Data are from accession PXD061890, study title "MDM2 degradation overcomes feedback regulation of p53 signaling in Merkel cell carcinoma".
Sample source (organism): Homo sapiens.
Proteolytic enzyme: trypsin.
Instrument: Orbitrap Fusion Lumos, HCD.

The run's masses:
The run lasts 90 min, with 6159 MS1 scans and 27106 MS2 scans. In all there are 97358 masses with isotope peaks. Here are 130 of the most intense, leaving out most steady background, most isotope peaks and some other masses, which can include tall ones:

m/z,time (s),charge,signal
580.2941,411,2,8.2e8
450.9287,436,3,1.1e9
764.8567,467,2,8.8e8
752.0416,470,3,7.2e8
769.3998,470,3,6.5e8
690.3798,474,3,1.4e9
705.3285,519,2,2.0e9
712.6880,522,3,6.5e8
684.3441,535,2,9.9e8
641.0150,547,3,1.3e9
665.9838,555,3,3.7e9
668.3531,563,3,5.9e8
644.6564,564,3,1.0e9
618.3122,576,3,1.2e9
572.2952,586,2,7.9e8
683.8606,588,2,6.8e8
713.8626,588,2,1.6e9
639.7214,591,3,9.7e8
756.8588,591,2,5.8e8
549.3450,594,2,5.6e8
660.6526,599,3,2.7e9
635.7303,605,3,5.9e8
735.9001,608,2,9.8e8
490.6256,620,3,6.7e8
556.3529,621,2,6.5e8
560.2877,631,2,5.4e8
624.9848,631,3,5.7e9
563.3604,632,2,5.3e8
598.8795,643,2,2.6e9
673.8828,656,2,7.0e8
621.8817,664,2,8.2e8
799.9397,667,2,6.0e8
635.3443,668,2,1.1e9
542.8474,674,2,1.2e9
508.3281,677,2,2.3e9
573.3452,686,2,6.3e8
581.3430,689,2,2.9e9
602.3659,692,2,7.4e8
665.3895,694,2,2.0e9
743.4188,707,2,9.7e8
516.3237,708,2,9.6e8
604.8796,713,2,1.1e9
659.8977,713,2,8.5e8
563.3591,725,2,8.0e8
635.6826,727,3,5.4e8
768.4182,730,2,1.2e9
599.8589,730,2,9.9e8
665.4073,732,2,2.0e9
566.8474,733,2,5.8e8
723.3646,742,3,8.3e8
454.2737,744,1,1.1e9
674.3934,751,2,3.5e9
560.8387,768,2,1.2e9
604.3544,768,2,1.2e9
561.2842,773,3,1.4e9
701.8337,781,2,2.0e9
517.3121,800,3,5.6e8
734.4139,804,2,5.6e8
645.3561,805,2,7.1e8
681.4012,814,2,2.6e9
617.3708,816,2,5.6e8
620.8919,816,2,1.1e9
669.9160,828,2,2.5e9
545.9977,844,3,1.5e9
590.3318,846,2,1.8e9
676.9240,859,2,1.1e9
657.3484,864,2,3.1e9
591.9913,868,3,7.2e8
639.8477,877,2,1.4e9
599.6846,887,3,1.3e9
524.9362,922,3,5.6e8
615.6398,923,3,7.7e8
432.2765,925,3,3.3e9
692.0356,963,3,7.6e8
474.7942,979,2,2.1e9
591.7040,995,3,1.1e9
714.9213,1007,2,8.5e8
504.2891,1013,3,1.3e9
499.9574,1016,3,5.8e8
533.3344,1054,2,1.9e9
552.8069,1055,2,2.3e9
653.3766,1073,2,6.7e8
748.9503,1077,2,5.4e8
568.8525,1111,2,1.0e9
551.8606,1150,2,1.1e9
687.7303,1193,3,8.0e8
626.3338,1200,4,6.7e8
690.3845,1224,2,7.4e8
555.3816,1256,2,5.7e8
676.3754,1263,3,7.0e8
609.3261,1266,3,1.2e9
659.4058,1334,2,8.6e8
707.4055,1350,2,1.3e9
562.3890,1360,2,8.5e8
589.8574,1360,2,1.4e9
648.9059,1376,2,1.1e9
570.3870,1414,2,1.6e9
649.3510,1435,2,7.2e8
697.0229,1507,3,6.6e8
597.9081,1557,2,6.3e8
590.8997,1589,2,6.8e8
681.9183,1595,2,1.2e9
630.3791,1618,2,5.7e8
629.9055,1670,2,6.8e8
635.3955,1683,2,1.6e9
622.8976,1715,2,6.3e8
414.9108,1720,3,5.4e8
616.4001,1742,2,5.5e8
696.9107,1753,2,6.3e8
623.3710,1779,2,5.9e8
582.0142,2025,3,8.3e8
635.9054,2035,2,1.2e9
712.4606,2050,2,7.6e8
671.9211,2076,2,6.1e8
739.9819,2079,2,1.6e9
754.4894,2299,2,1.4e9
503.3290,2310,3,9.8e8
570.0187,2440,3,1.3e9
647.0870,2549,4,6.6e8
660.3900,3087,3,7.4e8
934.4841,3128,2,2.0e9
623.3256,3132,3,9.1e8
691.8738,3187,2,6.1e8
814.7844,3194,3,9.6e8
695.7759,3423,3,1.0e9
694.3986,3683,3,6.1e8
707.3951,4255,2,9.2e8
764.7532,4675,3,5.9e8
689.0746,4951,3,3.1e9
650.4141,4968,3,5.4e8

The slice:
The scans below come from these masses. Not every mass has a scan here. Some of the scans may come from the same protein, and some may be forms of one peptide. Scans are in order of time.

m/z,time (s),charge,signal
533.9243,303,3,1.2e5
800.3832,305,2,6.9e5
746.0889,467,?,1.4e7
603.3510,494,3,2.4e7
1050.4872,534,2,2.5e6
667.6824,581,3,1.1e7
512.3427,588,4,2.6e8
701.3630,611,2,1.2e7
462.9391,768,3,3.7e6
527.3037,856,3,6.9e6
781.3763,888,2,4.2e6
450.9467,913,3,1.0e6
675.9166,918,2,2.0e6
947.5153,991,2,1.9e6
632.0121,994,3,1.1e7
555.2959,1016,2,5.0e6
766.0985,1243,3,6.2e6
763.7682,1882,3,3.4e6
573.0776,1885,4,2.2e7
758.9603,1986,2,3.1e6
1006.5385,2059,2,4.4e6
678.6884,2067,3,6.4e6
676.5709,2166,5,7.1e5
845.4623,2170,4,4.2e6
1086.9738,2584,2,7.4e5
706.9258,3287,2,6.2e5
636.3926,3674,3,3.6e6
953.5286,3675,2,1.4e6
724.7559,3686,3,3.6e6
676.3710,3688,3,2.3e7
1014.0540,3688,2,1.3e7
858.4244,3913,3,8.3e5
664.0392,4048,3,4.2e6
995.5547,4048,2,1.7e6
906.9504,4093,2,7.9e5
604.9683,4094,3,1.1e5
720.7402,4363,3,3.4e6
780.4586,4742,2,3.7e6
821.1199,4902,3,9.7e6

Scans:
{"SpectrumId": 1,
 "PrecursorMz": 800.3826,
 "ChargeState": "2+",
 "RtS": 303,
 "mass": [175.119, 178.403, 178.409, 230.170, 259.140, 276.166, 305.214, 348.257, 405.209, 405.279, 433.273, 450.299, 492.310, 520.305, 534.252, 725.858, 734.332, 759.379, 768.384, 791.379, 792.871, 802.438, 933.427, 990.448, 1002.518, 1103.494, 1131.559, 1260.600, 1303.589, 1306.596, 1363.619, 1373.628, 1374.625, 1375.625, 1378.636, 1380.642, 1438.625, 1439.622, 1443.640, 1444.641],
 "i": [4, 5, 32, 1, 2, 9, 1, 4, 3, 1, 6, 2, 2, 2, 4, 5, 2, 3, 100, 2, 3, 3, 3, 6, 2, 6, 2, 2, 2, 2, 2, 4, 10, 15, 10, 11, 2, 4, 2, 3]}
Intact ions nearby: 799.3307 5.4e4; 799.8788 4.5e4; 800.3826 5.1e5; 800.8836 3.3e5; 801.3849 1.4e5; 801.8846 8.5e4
Peptide call: [TMTpro]-QSM[Oxidation]AQAEEETR 90%
Identified fragments:
  175.119 y1
  259.140 y2-NH3
  276.166 y2
  305.214 cleaved tag
  405.209 y3
  405.279 a1
  433.273 b1
  492.310 a2
  520.305 b2
  534.252 y4
  734.332 y6
  768.384 prec-CH4SO^2+
  791.379 prec-H2O^2+
  802.438 b5-CH4SO
  933.427 y8
  1002.518 b7-CH4SO
  1103.494 y10-CH4SO
  1131.559 b8-CH4SO
  1260.600 b9-CH4SO
  1306.596 b9-H2O

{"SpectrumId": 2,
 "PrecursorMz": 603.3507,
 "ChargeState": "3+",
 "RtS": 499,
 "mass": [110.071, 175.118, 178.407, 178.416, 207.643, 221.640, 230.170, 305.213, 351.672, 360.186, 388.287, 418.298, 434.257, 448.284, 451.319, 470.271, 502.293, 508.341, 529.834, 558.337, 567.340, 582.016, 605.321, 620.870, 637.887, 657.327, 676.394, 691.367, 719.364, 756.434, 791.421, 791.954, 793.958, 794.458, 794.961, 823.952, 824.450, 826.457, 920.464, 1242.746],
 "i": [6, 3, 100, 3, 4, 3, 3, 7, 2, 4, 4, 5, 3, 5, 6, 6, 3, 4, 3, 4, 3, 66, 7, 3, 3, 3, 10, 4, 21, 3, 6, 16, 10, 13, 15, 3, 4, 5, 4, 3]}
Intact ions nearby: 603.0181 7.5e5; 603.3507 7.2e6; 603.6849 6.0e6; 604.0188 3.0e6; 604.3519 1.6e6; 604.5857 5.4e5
Peptide call: [TMTpro]-M[Oxidation]NPSGVK[TMTpro]PTPR 90%
Identified fragments:
  175.118 y1
  305.213 cleaved tag
  470.271 y4
  502.293 b2-CH4SO
  529.834 y7^2+
  582.016 prec-CH4SO^3+
  1242.746 y9

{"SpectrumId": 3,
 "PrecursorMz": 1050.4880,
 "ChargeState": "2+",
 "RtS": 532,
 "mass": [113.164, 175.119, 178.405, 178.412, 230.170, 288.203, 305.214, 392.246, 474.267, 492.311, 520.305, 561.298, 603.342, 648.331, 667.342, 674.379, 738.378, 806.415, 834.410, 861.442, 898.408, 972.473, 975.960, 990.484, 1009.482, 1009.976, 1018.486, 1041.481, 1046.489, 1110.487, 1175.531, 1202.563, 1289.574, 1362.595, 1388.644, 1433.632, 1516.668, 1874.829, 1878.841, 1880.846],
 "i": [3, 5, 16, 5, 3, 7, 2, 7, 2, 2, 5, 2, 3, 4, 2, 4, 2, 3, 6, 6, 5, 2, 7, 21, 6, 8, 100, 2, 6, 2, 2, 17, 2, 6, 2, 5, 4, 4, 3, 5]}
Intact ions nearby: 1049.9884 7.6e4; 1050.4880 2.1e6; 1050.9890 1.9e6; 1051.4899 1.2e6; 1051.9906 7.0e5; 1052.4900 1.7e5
Peptide call: [TMTpro]-SQM[Oxidation]AC[Carbamidomethyl]PDENVSSGELR 99%
Identified fragments:
  175.119 y1
  288.203 y2
  305.214 cleaved tag
  392.246 b1
  474.267 y4
  492.311 a2
  520.305 b2
  561.298 y5
  603.342 b3-CH4SO
  648.331 y6
  667.342 b3
  674.379 b4-CH4SO
  738.378 b4
  834.410 b5-CH4SO
  861.442 y8
  898.408 b5
  972.473 y9-H2O
  990.484 y9
  1018.486 prec-CH4SO^2+
  1041.481 prec-H2O^2+
  1046.489 b7-CH4SO
  1110.487 b7
  1175.531 b8-CH4SO
  1202.563 y11
  1289.574 b9-CH4SO
  1362.595 y12
  1388.644 b10-CH4SO
  1433.632 y13
  1516.668 y14-CH4SO

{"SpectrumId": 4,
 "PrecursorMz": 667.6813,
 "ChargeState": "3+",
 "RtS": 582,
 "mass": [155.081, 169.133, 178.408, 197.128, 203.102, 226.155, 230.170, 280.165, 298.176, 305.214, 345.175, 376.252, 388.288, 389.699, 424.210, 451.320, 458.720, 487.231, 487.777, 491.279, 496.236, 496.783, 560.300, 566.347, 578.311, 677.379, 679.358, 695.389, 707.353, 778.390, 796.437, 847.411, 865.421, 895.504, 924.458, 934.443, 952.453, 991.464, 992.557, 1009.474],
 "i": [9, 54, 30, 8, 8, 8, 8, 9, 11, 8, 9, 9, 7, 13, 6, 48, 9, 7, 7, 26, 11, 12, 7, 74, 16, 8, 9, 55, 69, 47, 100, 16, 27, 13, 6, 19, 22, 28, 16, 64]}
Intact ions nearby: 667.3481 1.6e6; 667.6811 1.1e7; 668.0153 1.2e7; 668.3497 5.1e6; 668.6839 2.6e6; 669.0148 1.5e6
Peptide call: [TMTpro]-ADSEASSGPVTEDK[TMTpro] 99%
Identified fragments:
  155.081 internal-GP
  169.133 internal-PV-CO
  197.128 internal-PV
  280.165 internal-PVT-H2O
  298.176 internal-PVT
  305.214 cleaved tag
  376.252 b1
  451.320 y1
  487.777 y6-H2O^2+
  491.279 b2
  496.783 y6^2+
  560.300 b3-H2O
  566.347 y2
  578.311 b3
  677.379 y3-H2O
  679.358 a4
  695.389 y3
  707.353 b4
  778.390 b5
  796.437 y4
  847.411 b6-H2O
  865.421 b6
  895.504 y5
  924.458 a7
  934.443 b7-H2O
  952.453 b7
  991.464 b8-H2O
  992.557 y6
  1009.474 b8

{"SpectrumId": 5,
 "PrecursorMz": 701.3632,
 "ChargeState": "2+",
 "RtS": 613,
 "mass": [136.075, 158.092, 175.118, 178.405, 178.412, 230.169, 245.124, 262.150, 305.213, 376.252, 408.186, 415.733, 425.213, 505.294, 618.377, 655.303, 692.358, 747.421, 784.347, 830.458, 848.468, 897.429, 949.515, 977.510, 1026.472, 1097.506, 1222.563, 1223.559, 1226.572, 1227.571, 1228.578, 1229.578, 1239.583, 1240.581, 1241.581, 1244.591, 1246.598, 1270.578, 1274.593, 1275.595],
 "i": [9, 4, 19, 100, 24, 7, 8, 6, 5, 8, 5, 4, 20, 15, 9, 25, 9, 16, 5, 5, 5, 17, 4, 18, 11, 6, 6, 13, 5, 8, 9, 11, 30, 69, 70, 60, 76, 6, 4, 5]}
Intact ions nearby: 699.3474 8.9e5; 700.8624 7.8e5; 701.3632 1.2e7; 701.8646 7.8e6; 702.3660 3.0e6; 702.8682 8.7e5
Peptide call: [TMTpro]-AEIETEYSR 99%
Identified fragments:
  136.075 Imm-Y
  158.092 y1-NH3
  175.118 y1
  245.124 y2-NH3
  262.150 y2
  305.213 cleaved tag
  376.252 b1
  408.186 y3-NH3
  425.213 y3
  505.294 b2
  618.377 b3
  655.303 y5
  692.358 prec-H2O^2+
  747.421 b4
  784.347 y6
  830.458 b5-H2O
  848.468 b5
  897.429 y7
  949.515 a6
  977.510 b6
  1026.472 y8

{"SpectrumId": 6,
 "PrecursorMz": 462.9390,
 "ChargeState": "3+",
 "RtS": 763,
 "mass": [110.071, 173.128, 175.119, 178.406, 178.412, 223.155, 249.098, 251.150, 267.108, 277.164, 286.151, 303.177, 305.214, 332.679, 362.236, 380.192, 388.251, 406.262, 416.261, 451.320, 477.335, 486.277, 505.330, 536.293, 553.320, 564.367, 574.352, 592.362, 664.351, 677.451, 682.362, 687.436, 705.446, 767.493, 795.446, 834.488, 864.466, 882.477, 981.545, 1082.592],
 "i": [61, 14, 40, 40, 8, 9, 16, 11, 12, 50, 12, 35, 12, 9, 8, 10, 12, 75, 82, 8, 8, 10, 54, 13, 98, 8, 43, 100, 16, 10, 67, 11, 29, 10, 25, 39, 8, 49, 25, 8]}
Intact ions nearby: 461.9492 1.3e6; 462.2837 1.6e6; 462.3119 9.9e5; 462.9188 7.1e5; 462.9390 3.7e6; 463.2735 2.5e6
Peptide call: [TMTpro]-TVSLEHLQR 99%
Identified fragments:
  110.071 Imm-H
  175.119 y1
  223.155 internal-HL-CO
  249.098 internal-EH-H2O
  251.150 internal-HL
  267.108 internal-EH
  277.164 y4^2+
  286.151 y2-NH3
  303.177 y2
  305.214 cleaved tag
  332.679 y5-H2O^2+
  380.192 internal-LEH
  406.262 b1
  416.261 y3
  477.335 a2
  486.277 b6^2+
  505.330 b2
  536.293 y4-NH3
  553.320 y4
  564.367 a3
  574.352 b3-H2O
  592.362 b3
  664.351 y5-H2O
  677.451 a4
  682.362 y5
  687.436 b4-H2O
  705.446 b4
  795.446 y6
  834.488 b5
  864.466 y7-H2O
  882.477 y7
  981.545 y8

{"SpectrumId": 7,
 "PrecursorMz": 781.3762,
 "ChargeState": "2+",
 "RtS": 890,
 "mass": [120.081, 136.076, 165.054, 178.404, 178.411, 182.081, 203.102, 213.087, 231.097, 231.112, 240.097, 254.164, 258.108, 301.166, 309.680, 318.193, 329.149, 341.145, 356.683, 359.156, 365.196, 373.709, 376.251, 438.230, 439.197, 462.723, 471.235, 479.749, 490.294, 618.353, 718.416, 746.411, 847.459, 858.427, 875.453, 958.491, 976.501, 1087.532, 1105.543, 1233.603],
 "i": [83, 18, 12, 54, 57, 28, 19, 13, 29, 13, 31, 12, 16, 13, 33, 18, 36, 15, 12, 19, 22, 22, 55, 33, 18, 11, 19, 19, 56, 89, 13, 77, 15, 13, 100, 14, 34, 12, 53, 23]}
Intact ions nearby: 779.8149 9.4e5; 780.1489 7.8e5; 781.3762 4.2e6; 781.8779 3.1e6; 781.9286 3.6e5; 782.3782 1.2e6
Peptide call: [TMTpro]-ANQQETEQFY 99%
Identified fragments:
  120.081 Imm-F
  136.076 Imm-Y
  182.081 y1
  203.102 internal-ET-CO
  213.087 internal-ET-H2O
  231.097 internal-ET
  240.097 internal-QE-H2O
  258.108 internal-QE
  329.149 y2
  341.145 internal-QET-H2O
  359.156 internal-QET
  376.251 b1
  439.197 y3-H2O
  490.294 b2
  618.353 b3
  718.416 a4
  746.411 b4
  847.459 a5
  858.427 b5-NH3
  875.453 b5
  958.491 b6-H2O
  976.501 b6
  1087.532 b7-H2O
  1105.543 b7
  1233.603 b8

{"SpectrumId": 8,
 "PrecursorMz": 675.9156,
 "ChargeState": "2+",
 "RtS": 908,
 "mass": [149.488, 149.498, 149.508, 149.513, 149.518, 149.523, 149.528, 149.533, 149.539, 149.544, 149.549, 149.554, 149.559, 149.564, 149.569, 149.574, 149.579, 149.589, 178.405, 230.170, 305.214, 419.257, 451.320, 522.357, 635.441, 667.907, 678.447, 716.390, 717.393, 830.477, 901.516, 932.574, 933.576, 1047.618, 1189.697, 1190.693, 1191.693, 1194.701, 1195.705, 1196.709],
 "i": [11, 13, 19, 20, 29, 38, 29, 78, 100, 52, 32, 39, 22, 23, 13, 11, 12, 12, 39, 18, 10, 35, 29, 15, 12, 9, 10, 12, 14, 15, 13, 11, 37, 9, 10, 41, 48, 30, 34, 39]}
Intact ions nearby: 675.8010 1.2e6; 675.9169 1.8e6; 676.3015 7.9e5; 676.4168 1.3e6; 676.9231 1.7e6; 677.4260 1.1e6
Peptide call: [TMTpro]-NPEALAK[TMTpro] 90%
Identified fragments:
  305.214 cleaved tag
  419.257 b1
  451.320 y1
  522.357 y2
  635.441 y3
  716.390 b4
  932.574 y6

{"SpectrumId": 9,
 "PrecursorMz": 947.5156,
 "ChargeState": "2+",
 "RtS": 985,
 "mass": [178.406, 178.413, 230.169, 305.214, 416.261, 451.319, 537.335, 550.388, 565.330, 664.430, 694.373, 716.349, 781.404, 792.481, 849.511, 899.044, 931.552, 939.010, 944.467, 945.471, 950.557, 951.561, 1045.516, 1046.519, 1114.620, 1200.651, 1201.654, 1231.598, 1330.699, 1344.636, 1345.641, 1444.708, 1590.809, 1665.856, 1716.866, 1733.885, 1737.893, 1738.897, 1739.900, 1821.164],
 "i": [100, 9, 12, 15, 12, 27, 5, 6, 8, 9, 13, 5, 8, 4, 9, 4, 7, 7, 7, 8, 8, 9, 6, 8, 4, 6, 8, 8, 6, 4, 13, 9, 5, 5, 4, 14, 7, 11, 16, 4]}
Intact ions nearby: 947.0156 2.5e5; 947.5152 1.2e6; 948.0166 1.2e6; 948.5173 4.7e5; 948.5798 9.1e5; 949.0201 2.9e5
Peptide call: [TMTpro]-PYESYTGQNVK[TMTpro] 99%
Identified fragments:
  305.214 cleaved tag
  451.319 y1
  537.335 a2
  550.388 y2
  565.330 b2
  664.430 y3
  694.373 b3
  781.404 b4
  792.481 y4
  849.511 y5
  944.467 b5
  945.471 b5 13C
  950.557 y6
  951.561 y6 13C
  1045.516 b6
  1046.519 b6 13C
  1200.651 y8
  1201.654 y8 13C
  1344.636 b9

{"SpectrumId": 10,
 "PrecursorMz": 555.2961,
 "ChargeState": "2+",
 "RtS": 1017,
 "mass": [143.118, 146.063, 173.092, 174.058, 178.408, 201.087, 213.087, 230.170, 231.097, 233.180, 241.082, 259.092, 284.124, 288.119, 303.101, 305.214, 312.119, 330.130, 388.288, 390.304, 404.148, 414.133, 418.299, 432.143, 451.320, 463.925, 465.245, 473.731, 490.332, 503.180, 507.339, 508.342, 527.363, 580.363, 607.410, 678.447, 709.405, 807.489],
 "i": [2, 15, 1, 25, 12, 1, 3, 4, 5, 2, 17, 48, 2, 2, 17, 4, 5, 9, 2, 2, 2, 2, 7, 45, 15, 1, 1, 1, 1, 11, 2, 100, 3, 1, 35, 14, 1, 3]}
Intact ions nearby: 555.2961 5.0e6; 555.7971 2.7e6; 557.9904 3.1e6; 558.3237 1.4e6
Peptide call: [Acetyl]-MEDLGAK[TMTpro] 25% or [Acetyl]-MEDIGAK[TMTpro] 5%
Leucine and isoleucine cannot be told apart here.
Identified fragments, assuming the first:
  146.063 a1
  174.058 b1
  303.101 b2
  305.214 cleaved tag
  451.320 y1
  807.489 y5

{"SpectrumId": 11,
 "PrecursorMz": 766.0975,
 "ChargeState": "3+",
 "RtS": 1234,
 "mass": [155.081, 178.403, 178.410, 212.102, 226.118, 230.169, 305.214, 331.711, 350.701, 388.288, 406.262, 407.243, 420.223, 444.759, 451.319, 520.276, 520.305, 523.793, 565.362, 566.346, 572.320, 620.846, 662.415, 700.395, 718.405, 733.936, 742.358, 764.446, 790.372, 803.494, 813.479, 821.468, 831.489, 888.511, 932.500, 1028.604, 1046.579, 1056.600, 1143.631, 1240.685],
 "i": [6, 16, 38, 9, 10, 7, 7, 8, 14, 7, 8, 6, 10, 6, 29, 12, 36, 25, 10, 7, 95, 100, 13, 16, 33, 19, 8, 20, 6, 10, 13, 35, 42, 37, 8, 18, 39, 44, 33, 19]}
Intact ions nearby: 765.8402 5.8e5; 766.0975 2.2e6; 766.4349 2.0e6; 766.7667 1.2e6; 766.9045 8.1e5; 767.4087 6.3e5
Peptide call: [TMTpro]-TNPTIGPAPPPQGPTDK[TMTpro] 99%
Identified fragments:
  155.081 internal-GP
  212.102 internal-NP
  226.118 internal-PQ
  305.214 cleaved tag
  406.262 b1
  420.223 internal-PPPQ
  451.319 y1
  520.305 b2
  523.793 y7^2+
  566.346 y2
  572.320 y8^2+
  620.846 y9^2+
  700.395 b4-H2O
  718.405 b4
  764.446 y4
  803.494 a5
  813.479 b5-H2O
  821.468 y5
  831.489 b5
  888.511 b6
  932.500 y6-NH3
  1028.604 a8
  1046.579 y7
  1056.600 b8
  1143.631 y8
  1240.685 y9

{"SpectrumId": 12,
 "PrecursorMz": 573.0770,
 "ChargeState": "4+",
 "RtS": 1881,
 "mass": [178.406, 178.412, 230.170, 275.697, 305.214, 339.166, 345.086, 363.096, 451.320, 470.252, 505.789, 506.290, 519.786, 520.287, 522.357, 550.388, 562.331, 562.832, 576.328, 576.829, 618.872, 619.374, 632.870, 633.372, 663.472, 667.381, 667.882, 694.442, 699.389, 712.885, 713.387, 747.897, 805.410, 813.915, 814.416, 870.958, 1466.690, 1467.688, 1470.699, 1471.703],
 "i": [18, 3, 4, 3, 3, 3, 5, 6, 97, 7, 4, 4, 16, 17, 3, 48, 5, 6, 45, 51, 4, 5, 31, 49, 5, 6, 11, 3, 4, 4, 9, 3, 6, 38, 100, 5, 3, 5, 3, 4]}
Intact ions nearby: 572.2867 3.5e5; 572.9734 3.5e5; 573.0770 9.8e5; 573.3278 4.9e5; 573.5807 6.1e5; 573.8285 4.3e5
Peptide call: [TMTpro]-DRPHEVLLC[Carbamidomethyl]SDLVK[TMTpro] 99%
Identified fragments:
  275.697 y2^2+
  305.214 cleaved tag
  345.086 internal-C[Carbamidomethyl]SD-H2O
  363.096 internal-C[Carbamidomethyl]SD
  451.320 y1
  470.252 b5^2+
  519.786 b6^2+
  520.287 b6^2+ 13C
  550.388 y2
  576.328 b7^2+
  576.829 b7^2+ 13C
  632.870 b8^2+
  663.472 y3
  712.885 b9^2+
  813.915 b11^2+

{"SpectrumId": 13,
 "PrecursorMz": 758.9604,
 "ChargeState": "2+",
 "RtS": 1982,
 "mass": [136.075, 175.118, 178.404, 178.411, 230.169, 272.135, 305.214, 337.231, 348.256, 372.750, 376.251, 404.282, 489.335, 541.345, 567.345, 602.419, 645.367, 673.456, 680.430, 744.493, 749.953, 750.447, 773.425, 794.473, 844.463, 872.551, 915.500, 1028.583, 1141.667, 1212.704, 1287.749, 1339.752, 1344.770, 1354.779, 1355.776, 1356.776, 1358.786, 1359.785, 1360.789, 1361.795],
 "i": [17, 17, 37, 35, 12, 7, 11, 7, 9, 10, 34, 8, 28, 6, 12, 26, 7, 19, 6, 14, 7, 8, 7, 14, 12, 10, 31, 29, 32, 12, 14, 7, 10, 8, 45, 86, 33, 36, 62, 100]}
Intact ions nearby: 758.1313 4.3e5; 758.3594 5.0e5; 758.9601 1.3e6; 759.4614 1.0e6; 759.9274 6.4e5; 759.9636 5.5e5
Peptide call: no confident match

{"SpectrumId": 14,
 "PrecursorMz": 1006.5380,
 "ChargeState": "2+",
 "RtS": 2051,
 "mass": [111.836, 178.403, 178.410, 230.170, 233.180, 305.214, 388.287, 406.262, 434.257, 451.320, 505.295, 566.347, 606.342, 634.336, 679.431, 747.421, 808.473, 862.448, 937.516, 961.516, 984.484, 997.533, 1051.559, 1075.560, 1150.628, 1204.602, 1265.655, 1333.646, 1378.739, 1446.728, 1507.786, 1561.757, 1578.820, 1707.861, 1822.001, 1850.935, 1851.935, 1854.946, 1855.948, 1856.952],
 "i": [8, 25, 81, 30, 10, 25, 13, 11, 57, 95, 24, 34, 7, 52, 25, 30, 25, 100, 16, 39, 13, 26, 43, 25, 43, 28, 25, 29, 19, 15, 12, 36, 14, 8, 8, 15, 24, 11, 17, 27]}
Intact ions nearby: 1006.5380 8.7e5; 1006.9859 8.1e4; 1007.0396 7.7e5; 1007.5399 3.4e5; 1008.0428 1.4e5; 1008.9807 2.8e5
Peptide call: [TMTpro]-EAELDVNEELDK[TMTpro] 99%
Identified fragments:
  305.214 cleaved tag
  406.262 a1
  434.257 b1
  451.320 y1
  505.295 b2
  566.347 y2
  606.342 a3
  634.336 b3
  679.431 y3
  747.421 b4
  808.473 y4
  862.448 b5
  937.516 y5
  961.516 b6
  997.533 prec-H2O^2+
  1051.559 y6
  1075.560 b7
  1150.628 y7
  1204.602 b8
  1265.655 y8
  1333.646 b9
  1378.739 y9
  1446.728 b10
  1507.786 y10
  1561.757 b11
  1578.820 y11

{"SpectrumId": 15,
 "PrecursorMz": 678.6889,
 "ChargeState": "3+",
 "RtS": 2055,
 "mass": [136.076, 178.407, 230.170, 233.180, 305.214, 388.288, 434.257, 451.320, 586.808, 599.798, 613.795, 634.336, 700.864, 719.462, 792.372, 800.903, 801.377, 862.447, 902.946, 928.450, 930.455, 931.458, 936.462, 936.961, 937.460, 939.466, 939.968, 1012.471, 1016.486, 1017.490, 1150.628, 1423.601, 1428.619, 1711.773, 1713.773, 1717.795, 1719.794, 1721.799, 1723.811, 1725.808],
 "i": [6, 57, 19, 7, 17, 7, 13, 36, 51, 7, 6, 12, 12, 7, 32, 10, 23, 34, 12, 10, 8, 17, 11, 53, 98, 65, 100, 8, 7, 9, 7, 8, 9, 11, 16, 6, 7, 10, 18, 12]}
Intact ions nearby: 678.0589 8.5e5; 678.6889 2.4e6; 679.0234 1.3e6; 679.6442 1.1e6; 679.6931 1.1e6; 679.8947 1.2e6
Peptide call: [TMTpro]-EAELDVNEELDK[TMTpro] and a sodium ion in place of a proton (+21.982 Da), position not fixed by the fragments 40%
Identified fragments:
  305.214 cleaved tag
  434.257 b1
  451.320 y1
  586.808 y7^2+
  634.336 b3
  700.864 y9^2+
  800.903 y11^2+
  862.447 b5

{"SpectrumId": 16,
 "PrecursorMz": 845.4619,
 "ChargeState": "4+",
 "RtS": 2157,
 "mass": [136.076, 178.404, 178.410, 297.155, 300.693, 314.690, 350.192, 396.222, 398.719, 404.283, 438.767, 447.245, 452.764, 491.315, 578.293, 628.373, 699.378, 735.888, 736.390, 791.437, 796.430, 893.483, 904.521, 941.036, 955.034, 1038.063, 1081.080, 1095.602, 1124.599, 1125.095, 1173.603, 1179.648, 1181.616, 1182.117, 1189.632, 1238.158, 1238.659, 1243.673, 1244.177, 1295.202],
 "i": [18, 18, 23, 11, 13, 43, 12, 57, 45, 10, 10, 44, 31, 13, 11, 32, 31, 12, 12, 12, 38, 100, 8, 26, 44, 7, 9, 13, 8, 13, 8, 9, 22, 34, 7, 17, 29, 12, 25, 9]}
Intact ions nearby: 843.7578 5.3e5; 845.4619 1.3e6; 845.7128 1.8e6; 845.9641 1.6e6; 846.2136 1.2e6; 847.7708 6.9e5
Peptide call: [TMTpro]-VSHYIINSSGPRPPVPPSPAQPPPGVSPSR 90%
Identified fragments:
  136.076 Imm-Y
  297.155 internal-PAQ
  314.690 b3^2+
  350.192 y7^2+
  396.222 b4^2+
  398.719 y8^2+
  404.283 b1
  447.245 y9^2+
  452.764 b5^2+
  491.315 b2
  578.293 internal-PPSPAQ
  628.373 b3
  699.378 y7
  735.888 y15^2+
  736.390 y15^2+ 13C
  791.437 b4
  796.430 y8
  893.483 y9
  904.521 b5
  955.034 b15^2+
  1081.080 y22^2+
  1095.602 b18^2+
  1124.599 y23^2+
  1125.095 y23^2+ 13C
  1179.648 b20^2+
  1181.616 y24^2+
  1182.117 y24^2+ 13C
  1189.632 y12
  1238.158 y25^2+
  1238.659 y25^2+ 13C
  1243.673 b21^2+
  1244.177 b21^2+ 13C

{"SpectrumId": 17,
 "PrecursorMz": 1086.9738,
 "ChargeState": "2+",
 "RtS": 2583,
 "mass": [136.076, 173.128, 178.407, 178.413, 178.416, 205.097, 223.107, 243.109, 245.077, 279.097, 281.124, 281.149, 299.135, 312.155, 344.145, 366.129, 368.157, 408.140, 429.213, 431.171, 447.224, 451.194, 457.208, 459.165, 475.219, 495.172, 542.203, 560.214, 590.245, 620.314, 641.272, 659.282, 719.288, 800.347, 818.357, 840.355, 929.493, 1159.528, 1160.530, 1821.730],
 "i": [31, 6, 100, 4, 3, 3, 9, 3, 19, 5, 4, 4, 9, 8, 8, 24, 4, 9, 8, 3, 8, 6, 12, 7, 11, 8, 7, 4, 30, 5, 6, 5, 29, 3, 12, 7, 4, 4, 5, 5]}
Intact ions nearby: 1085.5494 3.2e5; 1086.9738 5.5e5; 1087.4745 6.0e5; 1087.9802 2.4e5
Peptide call: no peptide assigned

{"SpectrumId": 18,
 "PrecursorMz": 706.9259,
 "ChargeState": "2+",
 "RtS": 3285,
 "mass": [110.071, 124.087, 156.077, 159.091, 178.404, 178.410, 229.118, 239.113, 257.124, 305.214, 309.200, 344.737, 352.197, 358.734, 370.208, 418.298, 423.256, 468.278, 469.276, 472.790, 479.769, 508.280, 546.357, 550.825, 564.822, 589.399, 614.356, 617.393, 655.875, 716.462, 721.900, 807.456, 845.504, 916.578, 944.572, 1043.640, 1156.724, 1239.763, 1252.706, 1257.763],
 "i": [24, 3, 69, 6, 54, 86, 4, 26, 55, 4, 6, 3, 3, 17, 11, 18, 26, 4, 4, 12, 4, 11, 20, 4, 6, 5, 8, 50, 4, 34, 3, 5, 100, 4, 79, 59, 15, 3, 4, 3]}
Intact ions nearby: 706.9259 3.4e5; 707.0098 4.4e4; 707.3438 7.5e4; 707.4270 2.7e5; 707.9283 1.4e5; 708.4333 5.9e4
Peptide call: [TMTpro]-LQAVEVVITH 99%
Identified fragments:
  110.071 Imm-H
  156.077 y1
  229.118 internal-VE
  239.113 y2-H2O
  257.124 y2
  305.214 cleaved tag
  352.197 y3-H2O
  370.208 y3
  418.298 b1
  469.276 y4
  546.357 b2
  589.399 a3
  617.393 b3
  716.462 b4
  845.504 b5
  916.578 a6
  944.572 b6
  1043.640 b7
  1156.724 b8
  1239.763 b9-H2O
  1257.763 b9

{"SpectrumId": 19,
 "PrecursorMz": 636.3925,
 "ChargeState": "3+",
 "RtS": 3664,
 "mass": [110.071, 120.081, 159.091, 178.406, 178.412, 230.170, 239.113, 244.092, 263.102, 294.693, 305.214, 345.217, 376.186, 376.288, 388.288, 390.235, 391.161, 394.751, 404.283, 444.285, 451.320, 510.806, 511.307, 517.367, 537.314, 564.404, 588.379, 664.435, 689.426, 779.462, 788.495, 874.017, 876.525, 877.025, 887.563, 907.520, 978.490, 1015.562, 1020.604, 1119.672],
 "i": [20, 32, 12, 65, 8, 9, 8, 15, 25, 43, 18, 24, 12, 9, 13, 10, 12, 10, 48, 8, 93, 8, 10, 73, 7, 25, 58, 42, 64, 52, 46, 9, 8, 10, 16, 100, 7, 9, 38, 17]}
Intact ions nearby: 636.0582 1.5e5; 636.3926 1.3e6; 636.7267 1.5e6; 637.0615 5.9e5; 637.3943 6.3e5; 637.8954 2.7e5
Peptide call: [TMTpro]-VIFDQLVVTHK[TMTpro] 99%
Identified fragments:
  110.071 Imm-H
  120.081 Imm-F
  239.113 internal-TH
  244.092 internal-DQ
  263.102 internal-FD
  294.693 y2^2+
  305.214 cleaved tag
  345.217 y3^2+
  376.186 internal-IFD
  376.288 a1
  391.161 internal-FDQ
  394.751 y4^2+
  404.283 b1
  444.285 y5^2+
  451.320 y1
  517.367 b2
  588.379 y2
  664.435 b3
  689.426 y3
  779.462 b4
  788.495 y4
  887.563 y5
  907.520 b5
  1020.604 b6
  1119.672 b7

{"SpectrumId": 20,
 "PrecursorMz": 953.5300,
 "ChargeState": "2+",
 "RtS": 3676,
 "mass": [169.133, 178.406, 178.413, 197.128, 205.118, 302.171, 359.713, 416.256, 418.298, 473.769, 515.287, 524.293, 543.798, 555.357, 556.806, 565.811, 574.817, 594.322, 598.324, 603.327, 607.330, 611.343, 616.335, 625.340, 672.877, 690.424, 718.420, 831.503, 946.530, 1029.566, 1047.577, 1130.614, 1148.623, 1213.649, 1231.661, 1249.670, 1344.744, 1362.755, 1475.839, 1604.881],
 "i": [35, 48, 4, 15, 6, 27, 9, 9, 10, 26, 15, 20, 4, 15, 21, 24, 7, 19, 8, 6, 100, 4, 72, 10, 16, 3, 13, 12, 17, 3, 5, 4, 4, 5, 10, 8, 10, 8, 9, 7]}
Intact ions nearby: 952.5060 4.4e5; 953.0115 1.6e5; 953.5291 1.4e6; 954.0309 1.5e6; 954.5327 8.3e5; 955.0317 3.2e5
Peptide call: [TMTpro]-IHYLDTTTLIEPVS 99%
Identified fragments:
  169.133 internal-PV-CO
  197.128 internal-PV
  205.118 y2
  302.171 y3
  418.298 b1
  555.357 b2
  565.811 b7-H2O^2+
  574.817 b7^2+
  616.335 b8-H2O^2+
  625.340 b8^2+
  672.877 b9-H2O^2+
  690.424 a3
  718.420 b3
  831.503 b4
  946.530 b5
  1029.566 b6-H2O
  1047.577 b6
  1130.614 b7-H2O
  1148.623 b7
  1231.661 b8-H2O
  1249.670 b8
  1344.744 b9-H2O
  1362.755 b9
  1475.839 b10
  1604.881 b11

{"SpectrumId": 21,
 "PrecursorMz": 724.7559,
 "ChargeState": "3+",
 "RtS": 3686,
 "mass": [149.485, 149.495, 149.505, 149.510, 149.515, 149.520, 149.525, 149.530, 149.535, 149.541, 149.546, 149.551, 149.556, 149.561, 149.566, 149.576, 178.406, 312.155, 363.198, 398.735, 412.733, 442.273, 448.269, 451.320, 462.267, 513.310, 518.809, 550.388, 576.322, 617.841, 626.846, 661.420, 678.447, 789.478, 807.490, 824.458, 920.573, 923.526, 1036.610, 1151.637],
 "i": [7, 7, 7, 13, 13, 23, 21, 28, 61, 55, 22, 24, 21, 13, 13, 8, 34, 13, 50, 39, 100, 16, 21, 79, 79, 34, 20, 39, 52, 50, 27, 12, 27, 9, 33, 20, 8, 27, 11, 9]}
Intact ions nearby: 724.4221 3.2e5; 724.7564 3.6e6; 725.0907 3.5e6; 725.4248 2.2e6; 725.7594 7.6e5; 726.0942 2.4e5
Peptide call: [TMTpro]-HAPDVVLDTLEQVK[TMTpro] 99%
Identified fragments:
  312.155 internal-PDV
  363.198 b4^2+
  412.733 b5^2+
  442.273 b1
  451.320 y1
  462.267 b6^2+
  513.310 b2
  518.809 b7^2+
  550.388 y2
  576.322 b8^2+
  617.841 b9-H2O^2+
  626.846 b9^2+
  661.420 y3-NH3
  678.447 y3
  789.478 y4-H2O
  807.490 y4
  824.458 b5
  920.573 y5
  923.526 b6
  1036.610 b7
  1151.637 b8

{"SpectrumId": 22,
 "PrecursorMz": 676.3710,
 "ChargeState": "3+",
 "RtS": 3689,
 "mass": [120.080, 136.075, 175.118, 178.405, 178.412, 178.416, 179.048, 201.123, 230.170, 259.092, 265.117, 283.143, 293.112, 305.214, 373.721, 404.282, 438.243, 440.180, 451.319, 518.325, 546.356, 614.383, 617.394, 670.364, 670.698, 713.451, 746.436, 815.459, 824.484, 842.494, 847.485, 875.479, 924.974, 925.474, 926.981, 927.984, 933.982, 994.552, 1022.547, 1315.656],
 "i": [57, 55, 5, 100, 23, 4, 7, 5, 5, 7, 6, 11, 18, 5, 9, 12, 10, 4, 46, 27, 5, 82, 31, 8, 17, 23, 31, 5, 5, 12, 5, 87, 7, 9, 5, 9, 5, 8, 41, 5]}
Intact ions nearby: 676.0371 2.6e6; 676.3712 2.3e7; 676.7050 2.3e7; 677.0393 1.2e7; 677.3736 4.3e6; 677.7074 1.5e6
Peptide call: [TMTpro]-VNVEEFYEVYK[TMTpro] 99%
Identified fragments:
  120.080 Imm-F
  136.075 Imm-Y
  259.092 internal-EE
  265.117 internal-YE-CO
  293.112 internal-YE
  305.214 cleaved tag
  404.282 b1
  440.180 internal-EFY
  451.319 y1
  518.325 b2
  614.383 y2
  617.394 b3
  670.364 prec-H2O^3+
  670.698 prec-NH3^3+
  713.451 y3
  746.436 b4
  824.484 y4-H2O
  842.494 y4
  847.485 a5
  875.479 b5
  994.552 a6
  1022.547 b6

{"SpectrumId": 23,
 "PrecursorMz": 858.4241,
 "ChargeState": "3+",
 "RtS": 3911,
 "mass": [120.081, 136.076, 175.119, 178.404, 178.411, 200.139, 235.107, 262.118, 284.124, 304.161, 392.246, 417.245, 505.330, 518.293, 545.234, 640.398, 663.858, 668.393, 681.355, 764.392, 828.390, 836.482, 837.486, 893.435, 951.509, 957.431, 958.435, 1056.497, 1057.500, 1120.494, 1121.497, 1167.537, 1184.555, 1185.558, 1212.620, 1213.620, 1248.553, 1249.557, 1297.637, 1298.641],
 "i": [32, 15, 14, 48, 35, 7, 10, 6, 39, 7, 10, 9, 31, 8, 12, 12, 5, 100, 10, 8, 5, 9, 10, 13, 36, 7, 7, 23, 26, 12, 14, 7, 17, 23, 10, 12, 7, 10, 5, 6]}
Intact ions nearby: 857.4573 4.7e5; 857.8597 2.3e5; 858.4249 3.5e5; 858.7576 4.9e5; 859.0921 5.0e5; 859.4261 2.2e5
Peptide call: [TMTpro]-SLYPADFNIQYEM[Oxidation]YTIER 99%
Identified fragments:
  120.081 Imm-F
  136.076 Imm-Y
  175.119 y1
  262.118 internal-FN
  284.124 internal-PAD
  304.161 y2
  392.246 b1
  417.245 y3
  505.330 b2
  518.293 y4
  545.234 internal-PADFN
  640.398 a3
  668.393 b3
  681.355 y5
  764.392 y6-CH4SO
  828.390 y6
  836.482 b5
  837.486 b5 13C
  893.435 y7-CH4SO
  951.509 b6
  957.431 y7
  958.435 y7 13C
  1056.497 y8-CH4SO
  1057.500 y8-CH4SO 13C
  1120.494 y8
  1121.497 y8 13C
  1184.555 y9-CH4SO
  1185.558 y9-CH4SO 13C
  1212.620 b8
  1213.620 b8 13C
  1248.553 y9
  1249.557 y9 13C
  1297.637 y10-CH4SO
  1298.641 y10-CH4SO 13C

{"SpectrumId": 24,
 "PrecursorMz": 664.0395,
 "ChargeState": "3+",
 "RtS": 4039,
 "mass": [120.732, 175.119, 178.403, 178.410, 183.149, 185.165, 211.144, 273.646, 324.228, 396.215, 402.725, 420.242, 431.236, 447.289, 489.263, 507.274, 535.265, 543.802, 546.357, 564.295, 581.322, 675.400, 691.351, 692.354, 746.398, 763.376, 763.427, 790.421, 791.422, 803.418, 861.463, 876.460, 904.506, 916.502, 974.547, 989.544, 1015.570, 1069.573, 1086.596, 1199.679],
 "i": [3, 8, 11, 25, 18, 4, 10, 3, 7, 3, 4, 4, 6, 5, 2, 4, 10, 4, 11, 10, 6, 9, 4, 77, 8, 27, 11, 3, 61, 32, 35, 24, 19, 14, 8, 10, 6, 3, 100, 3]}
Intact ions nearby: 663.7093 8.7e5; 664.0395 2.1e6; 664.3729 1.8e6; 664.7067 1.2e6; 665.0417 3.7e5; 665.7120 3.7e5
Peptide call: [TMTpro]-DSGQVIPLIVESC[Carbamidomethyl]IR 99%
Identified fragments:
  175.119 y1
  183.149 internal-IP-CO
  211.144 internal-IP
  324.228 internal-IPL
  420.242 b1
  489.263 b2-H2O
  507.274 b2
  535.265 y4
  543.802 y9^2+
  564.295 b3
  692.354 b4
  763.376 y6
  763.427 a5
  791.422 b5
  876.460 y7
  904.506 b6
  989.544 y8
  1069.573 y9-NH3
  1086.596 y9
  1199.679 y10

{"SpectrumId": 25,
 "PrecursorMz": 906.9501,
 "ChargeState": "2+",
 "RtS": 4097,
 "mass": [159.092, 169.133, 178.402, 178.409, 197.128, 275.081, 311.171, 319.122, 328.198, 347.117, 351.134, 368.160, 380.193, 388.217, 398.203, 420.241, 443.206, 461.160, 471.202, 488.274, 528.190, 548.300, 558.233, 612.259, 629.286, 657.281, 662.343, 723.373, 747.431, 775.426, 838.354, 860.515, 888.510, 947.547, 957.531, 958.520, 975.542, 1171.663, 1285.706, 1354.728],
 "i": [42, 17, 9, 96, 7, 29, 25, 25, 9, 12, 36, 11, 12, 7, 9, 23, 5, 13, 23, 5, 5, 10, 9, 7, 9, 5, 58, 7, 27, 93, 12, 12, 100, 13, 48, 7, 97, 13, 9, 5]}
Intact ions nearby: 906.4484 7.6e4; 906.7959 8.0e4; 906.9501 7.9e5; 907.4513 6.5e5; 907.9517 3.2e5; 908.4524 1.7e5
Peptide call: [TMTpro]-DQNLLSPVNC[Carbamidomethyl]WY 99%
Identified fragments:
  159.092 Imm-W
  169.133 internal-PV-CO
  197.128 internal-PV
  275.081 internal-NC[Carbamidomethyl]
  311.171 internal-PVN
  319.122 internal-C[Carbamidomethyl]W-CO
  347.117 internal-C[Carbamidomethyl]W
  368.160 y2
  398.203 internal-SPVN
  420.241 b1
  461.160 internal-NC[Carbamidomethyl]W
  471.202 internal-PVNC[Carbamidomethyl]
  528.190 y3
  548.300 b2
  657.281 internal-PVNC[Carbamidomethyl]W
  662.343 b3
  747.431 a4
  775.426 b4
  838.354 y6
  860.515 a5
  888.510 b5
  947.547 a6
  957.531 b6-H2O
  958.520 b6-NH3
  975.542 b6
  1171.663 b8
  1285.706 b9

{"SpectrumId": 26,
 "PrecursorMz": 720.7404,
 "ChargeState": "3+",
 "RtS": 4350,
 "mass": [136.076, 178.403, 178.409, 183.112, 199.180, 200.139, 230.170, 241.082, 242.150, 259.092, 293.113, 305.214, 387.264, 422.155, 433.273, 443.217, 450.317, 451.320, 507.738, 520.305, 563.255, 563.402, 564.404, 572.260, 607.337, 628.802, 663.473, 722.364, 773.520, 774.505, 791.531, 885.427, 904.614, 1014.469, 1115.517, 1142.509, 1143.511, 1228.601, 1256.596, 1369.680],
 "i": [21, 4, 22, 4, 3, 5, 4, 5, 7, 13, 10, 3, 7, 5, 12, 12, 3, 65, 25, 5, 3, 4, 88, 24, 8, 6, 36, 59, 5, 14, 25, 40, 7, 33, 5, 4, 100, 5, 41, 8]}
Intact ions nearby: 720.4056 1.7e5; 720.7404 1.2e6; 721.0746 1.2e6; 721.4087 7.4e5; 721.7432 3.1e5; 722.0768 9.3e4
Peptide call: [TMTpro]-QSSDYEELIQVLK[TMTpro] 99%
Identified fragments:
  136.076 Imm-Y
  241.082 internal-EE-H2O
  242.150 internal-IQ
  259.092 internal-EE
  293.113 internal-YE
  305.214 cleaved tag
  422.155 internal-YEE
  433.273 b1
  451.320 y1
  520.305 b2
  564.404 y2
  607.337 b3
  663.473 y3
  722.364 b4
  773.520 y4-H2O
  774.505 y4-NH3
  791.531 y4
  885.427 b5
  904.614 y5
  1014.469 b6
  1115.517 a7
  1143.511 b7
  1228.601 a8
  1256.596 b8
  1369.680 b9

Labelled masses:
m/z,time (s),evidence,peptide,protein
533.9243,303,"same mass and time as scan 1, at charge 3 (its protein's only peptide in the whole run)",[TMTpro]-QSM[Oxidation]AQAEEETR,ELL (rests on one peptide)
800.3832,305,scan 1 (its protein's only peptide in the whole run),[TMTpro]-QSM[Oxidation]AQAEEETR,ELL (rests on one peptide)
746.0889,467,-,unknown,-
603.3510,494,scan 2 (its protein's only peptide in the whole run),[TMTpro]-M[Oxidation]NPSGVK[TMTpro]PTPR,KLHDC4 (rests on one peptide)
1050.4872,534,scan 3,[TMTpro]-SQM[Oxidation]AC[Carbamidomethyl]PDENVSSGELR,CDK5RAP2
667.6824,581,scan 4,[TMTpro]-ADSEASSGPVTEDK[TMTpro],SRGAP1
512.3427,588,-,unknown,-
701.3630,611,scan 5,[TMTpro]-AEIETEYSR,SRGAP1
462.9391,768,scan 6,[TMTpro]-TVSLEHLQR,CDK5RAP2
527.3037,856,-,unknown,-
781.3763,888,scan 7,[TMTpro]-ANQQETEQFY,SRGAP1 (or a close relative)
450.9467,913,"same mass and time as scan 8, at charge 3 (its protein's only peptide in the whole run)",[TMTpro]-NPEALAK[TMTpro],CRY1 (or a close relative) (rests on one peptide)
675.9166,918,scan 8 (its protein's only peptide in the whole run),[TMTpro]-NPEALAK[TMTpro],CRY1 (or a close relative) (rests on one peptide)
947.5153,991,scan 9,[TMTpro]-PYESYTGQNVK[TMTpro],VPS26B
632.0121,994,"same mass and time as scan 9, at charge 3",[TMTpro]-PYESYTGQNVK[TMTpro],VPS26B
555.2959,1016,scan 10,[Acetyl]-MEDLGAK[TMTpro] (only a guess),"TBC1D9B (or a close relative), if the peptide is right"
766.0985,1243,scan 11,[TMTpro]-TNPTIGPAPPPQGPTDK[TMTpro],SRGAP1
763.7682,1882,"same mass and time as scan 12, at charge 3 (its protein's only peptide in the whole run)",[TMTpro]-DRPHEVLLC[Carbamidomethyl]SDLVK[TMTpro],CHCHD6 (rests on one peptide)
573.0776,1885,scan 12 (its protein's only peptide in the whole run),[TMTpro]-DRPHEVLLC[Carbamidomethyl]SDLVK[TMTpro],CHCHD6 (rests on one peptide)
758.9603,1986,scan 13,unknown,-
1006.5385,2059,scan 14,[TMTpro]-EAELDVNEELDK[TMTpro],PAFAH1B1
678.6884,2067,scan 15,[TMTpro]-EAELDVNEELDK[TMTpro] + a sodium ion in place of a proton (+21.982 Da) (site open) (only a guess),"PAFAH1B1, if the peptide is right"
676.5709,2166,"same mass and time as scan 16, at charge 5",[TMTpro]-VSHYIINSSGPRPPVPPSPAQPPPGVSPSR,CRK
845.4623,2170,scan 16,[TMTpro]-VSHYIINSSGPRPPVPPSPAQPPPGVSPSR,CRK
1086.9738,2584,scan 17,unknown,-
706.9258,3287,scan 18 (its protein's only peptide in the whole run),[TMTpro]-LQAVEVVITH,CARHSP1 (rests on one peptide)
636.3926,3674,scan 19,[TMTpro]-VIFDQLVVTHK[TMTpro],CDK5RAP2
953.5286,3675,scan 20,[TMTpro]-IHYLDTTTLIEPVS,CRK
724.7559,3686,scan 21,[TMTpro]-HAPDVVLDTLEQVK[TMTpro],SRGAP1
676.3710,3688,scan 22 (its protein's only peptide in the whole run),[TMTpro]-VNVEEFYEVYK[TMTpro],NME7 (rests on one peptide)
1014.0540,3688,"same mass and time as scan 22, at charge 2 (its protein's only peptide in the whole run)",[TMTpro]-VNVEEFYEVYK[TMTpro],NME7 (rests on one peptide)
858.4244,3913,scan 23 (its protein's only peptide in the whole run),[TMTpro]-SLYPADFNIQYEM[Oxidation]YTIER,INTS10 (rests on one peptide)
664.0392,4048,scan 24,[TMTpro]-DSGQVIPLIVESC[Carbamidomethyl]IR,SRGAP1
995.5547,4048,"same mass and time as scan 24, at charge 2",[TMTpro]-DSGQVIPLIVESC[Carbamidomethyl]IR,SRGAP1
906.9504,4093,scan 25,[TMTpro]-DQNLLSPVNC[Carbamidomethyl]WY,SRGAP1
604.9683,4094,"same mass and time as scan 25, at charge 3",[TMTpro]-DQNLLSPVNC[Carbamidomethyl]WY,SRGAP1
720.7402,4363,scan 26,[TMTpro]-QSSDYEELIQVLK[TMTpro],CDK5RAP2
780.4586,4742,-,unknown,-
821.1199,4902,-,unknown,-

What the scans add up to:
- Scans 3, 6, 19 and 26: 4 peptides of CDK5 regulatory subunit-associated protein 2 (CDK5RAP2, Q96SN8). These scans cover residues 245-260, 546-558, 1488-1496 and 1855-1865 of its 1893 residues.
- Scans 4, 5, 7, 11, 21, 24 and 25: 7 peptides of SLIT-ROBO Rho GTPase-activating protein 1 (SRGAP1, Q7Z6B7). These scans cover residues 57-65, 90-101, 430-439, 514-528, 814-827, 984-997 and 1065-1081 of its 1085 residues. 1 of the peptides could also come from a close relative.
- Scans 16 and 20: 2 peptides of Adapter molecule crk (CRK, P46108). These scans cover residues 57-86 and 106-119 of its 304 residues.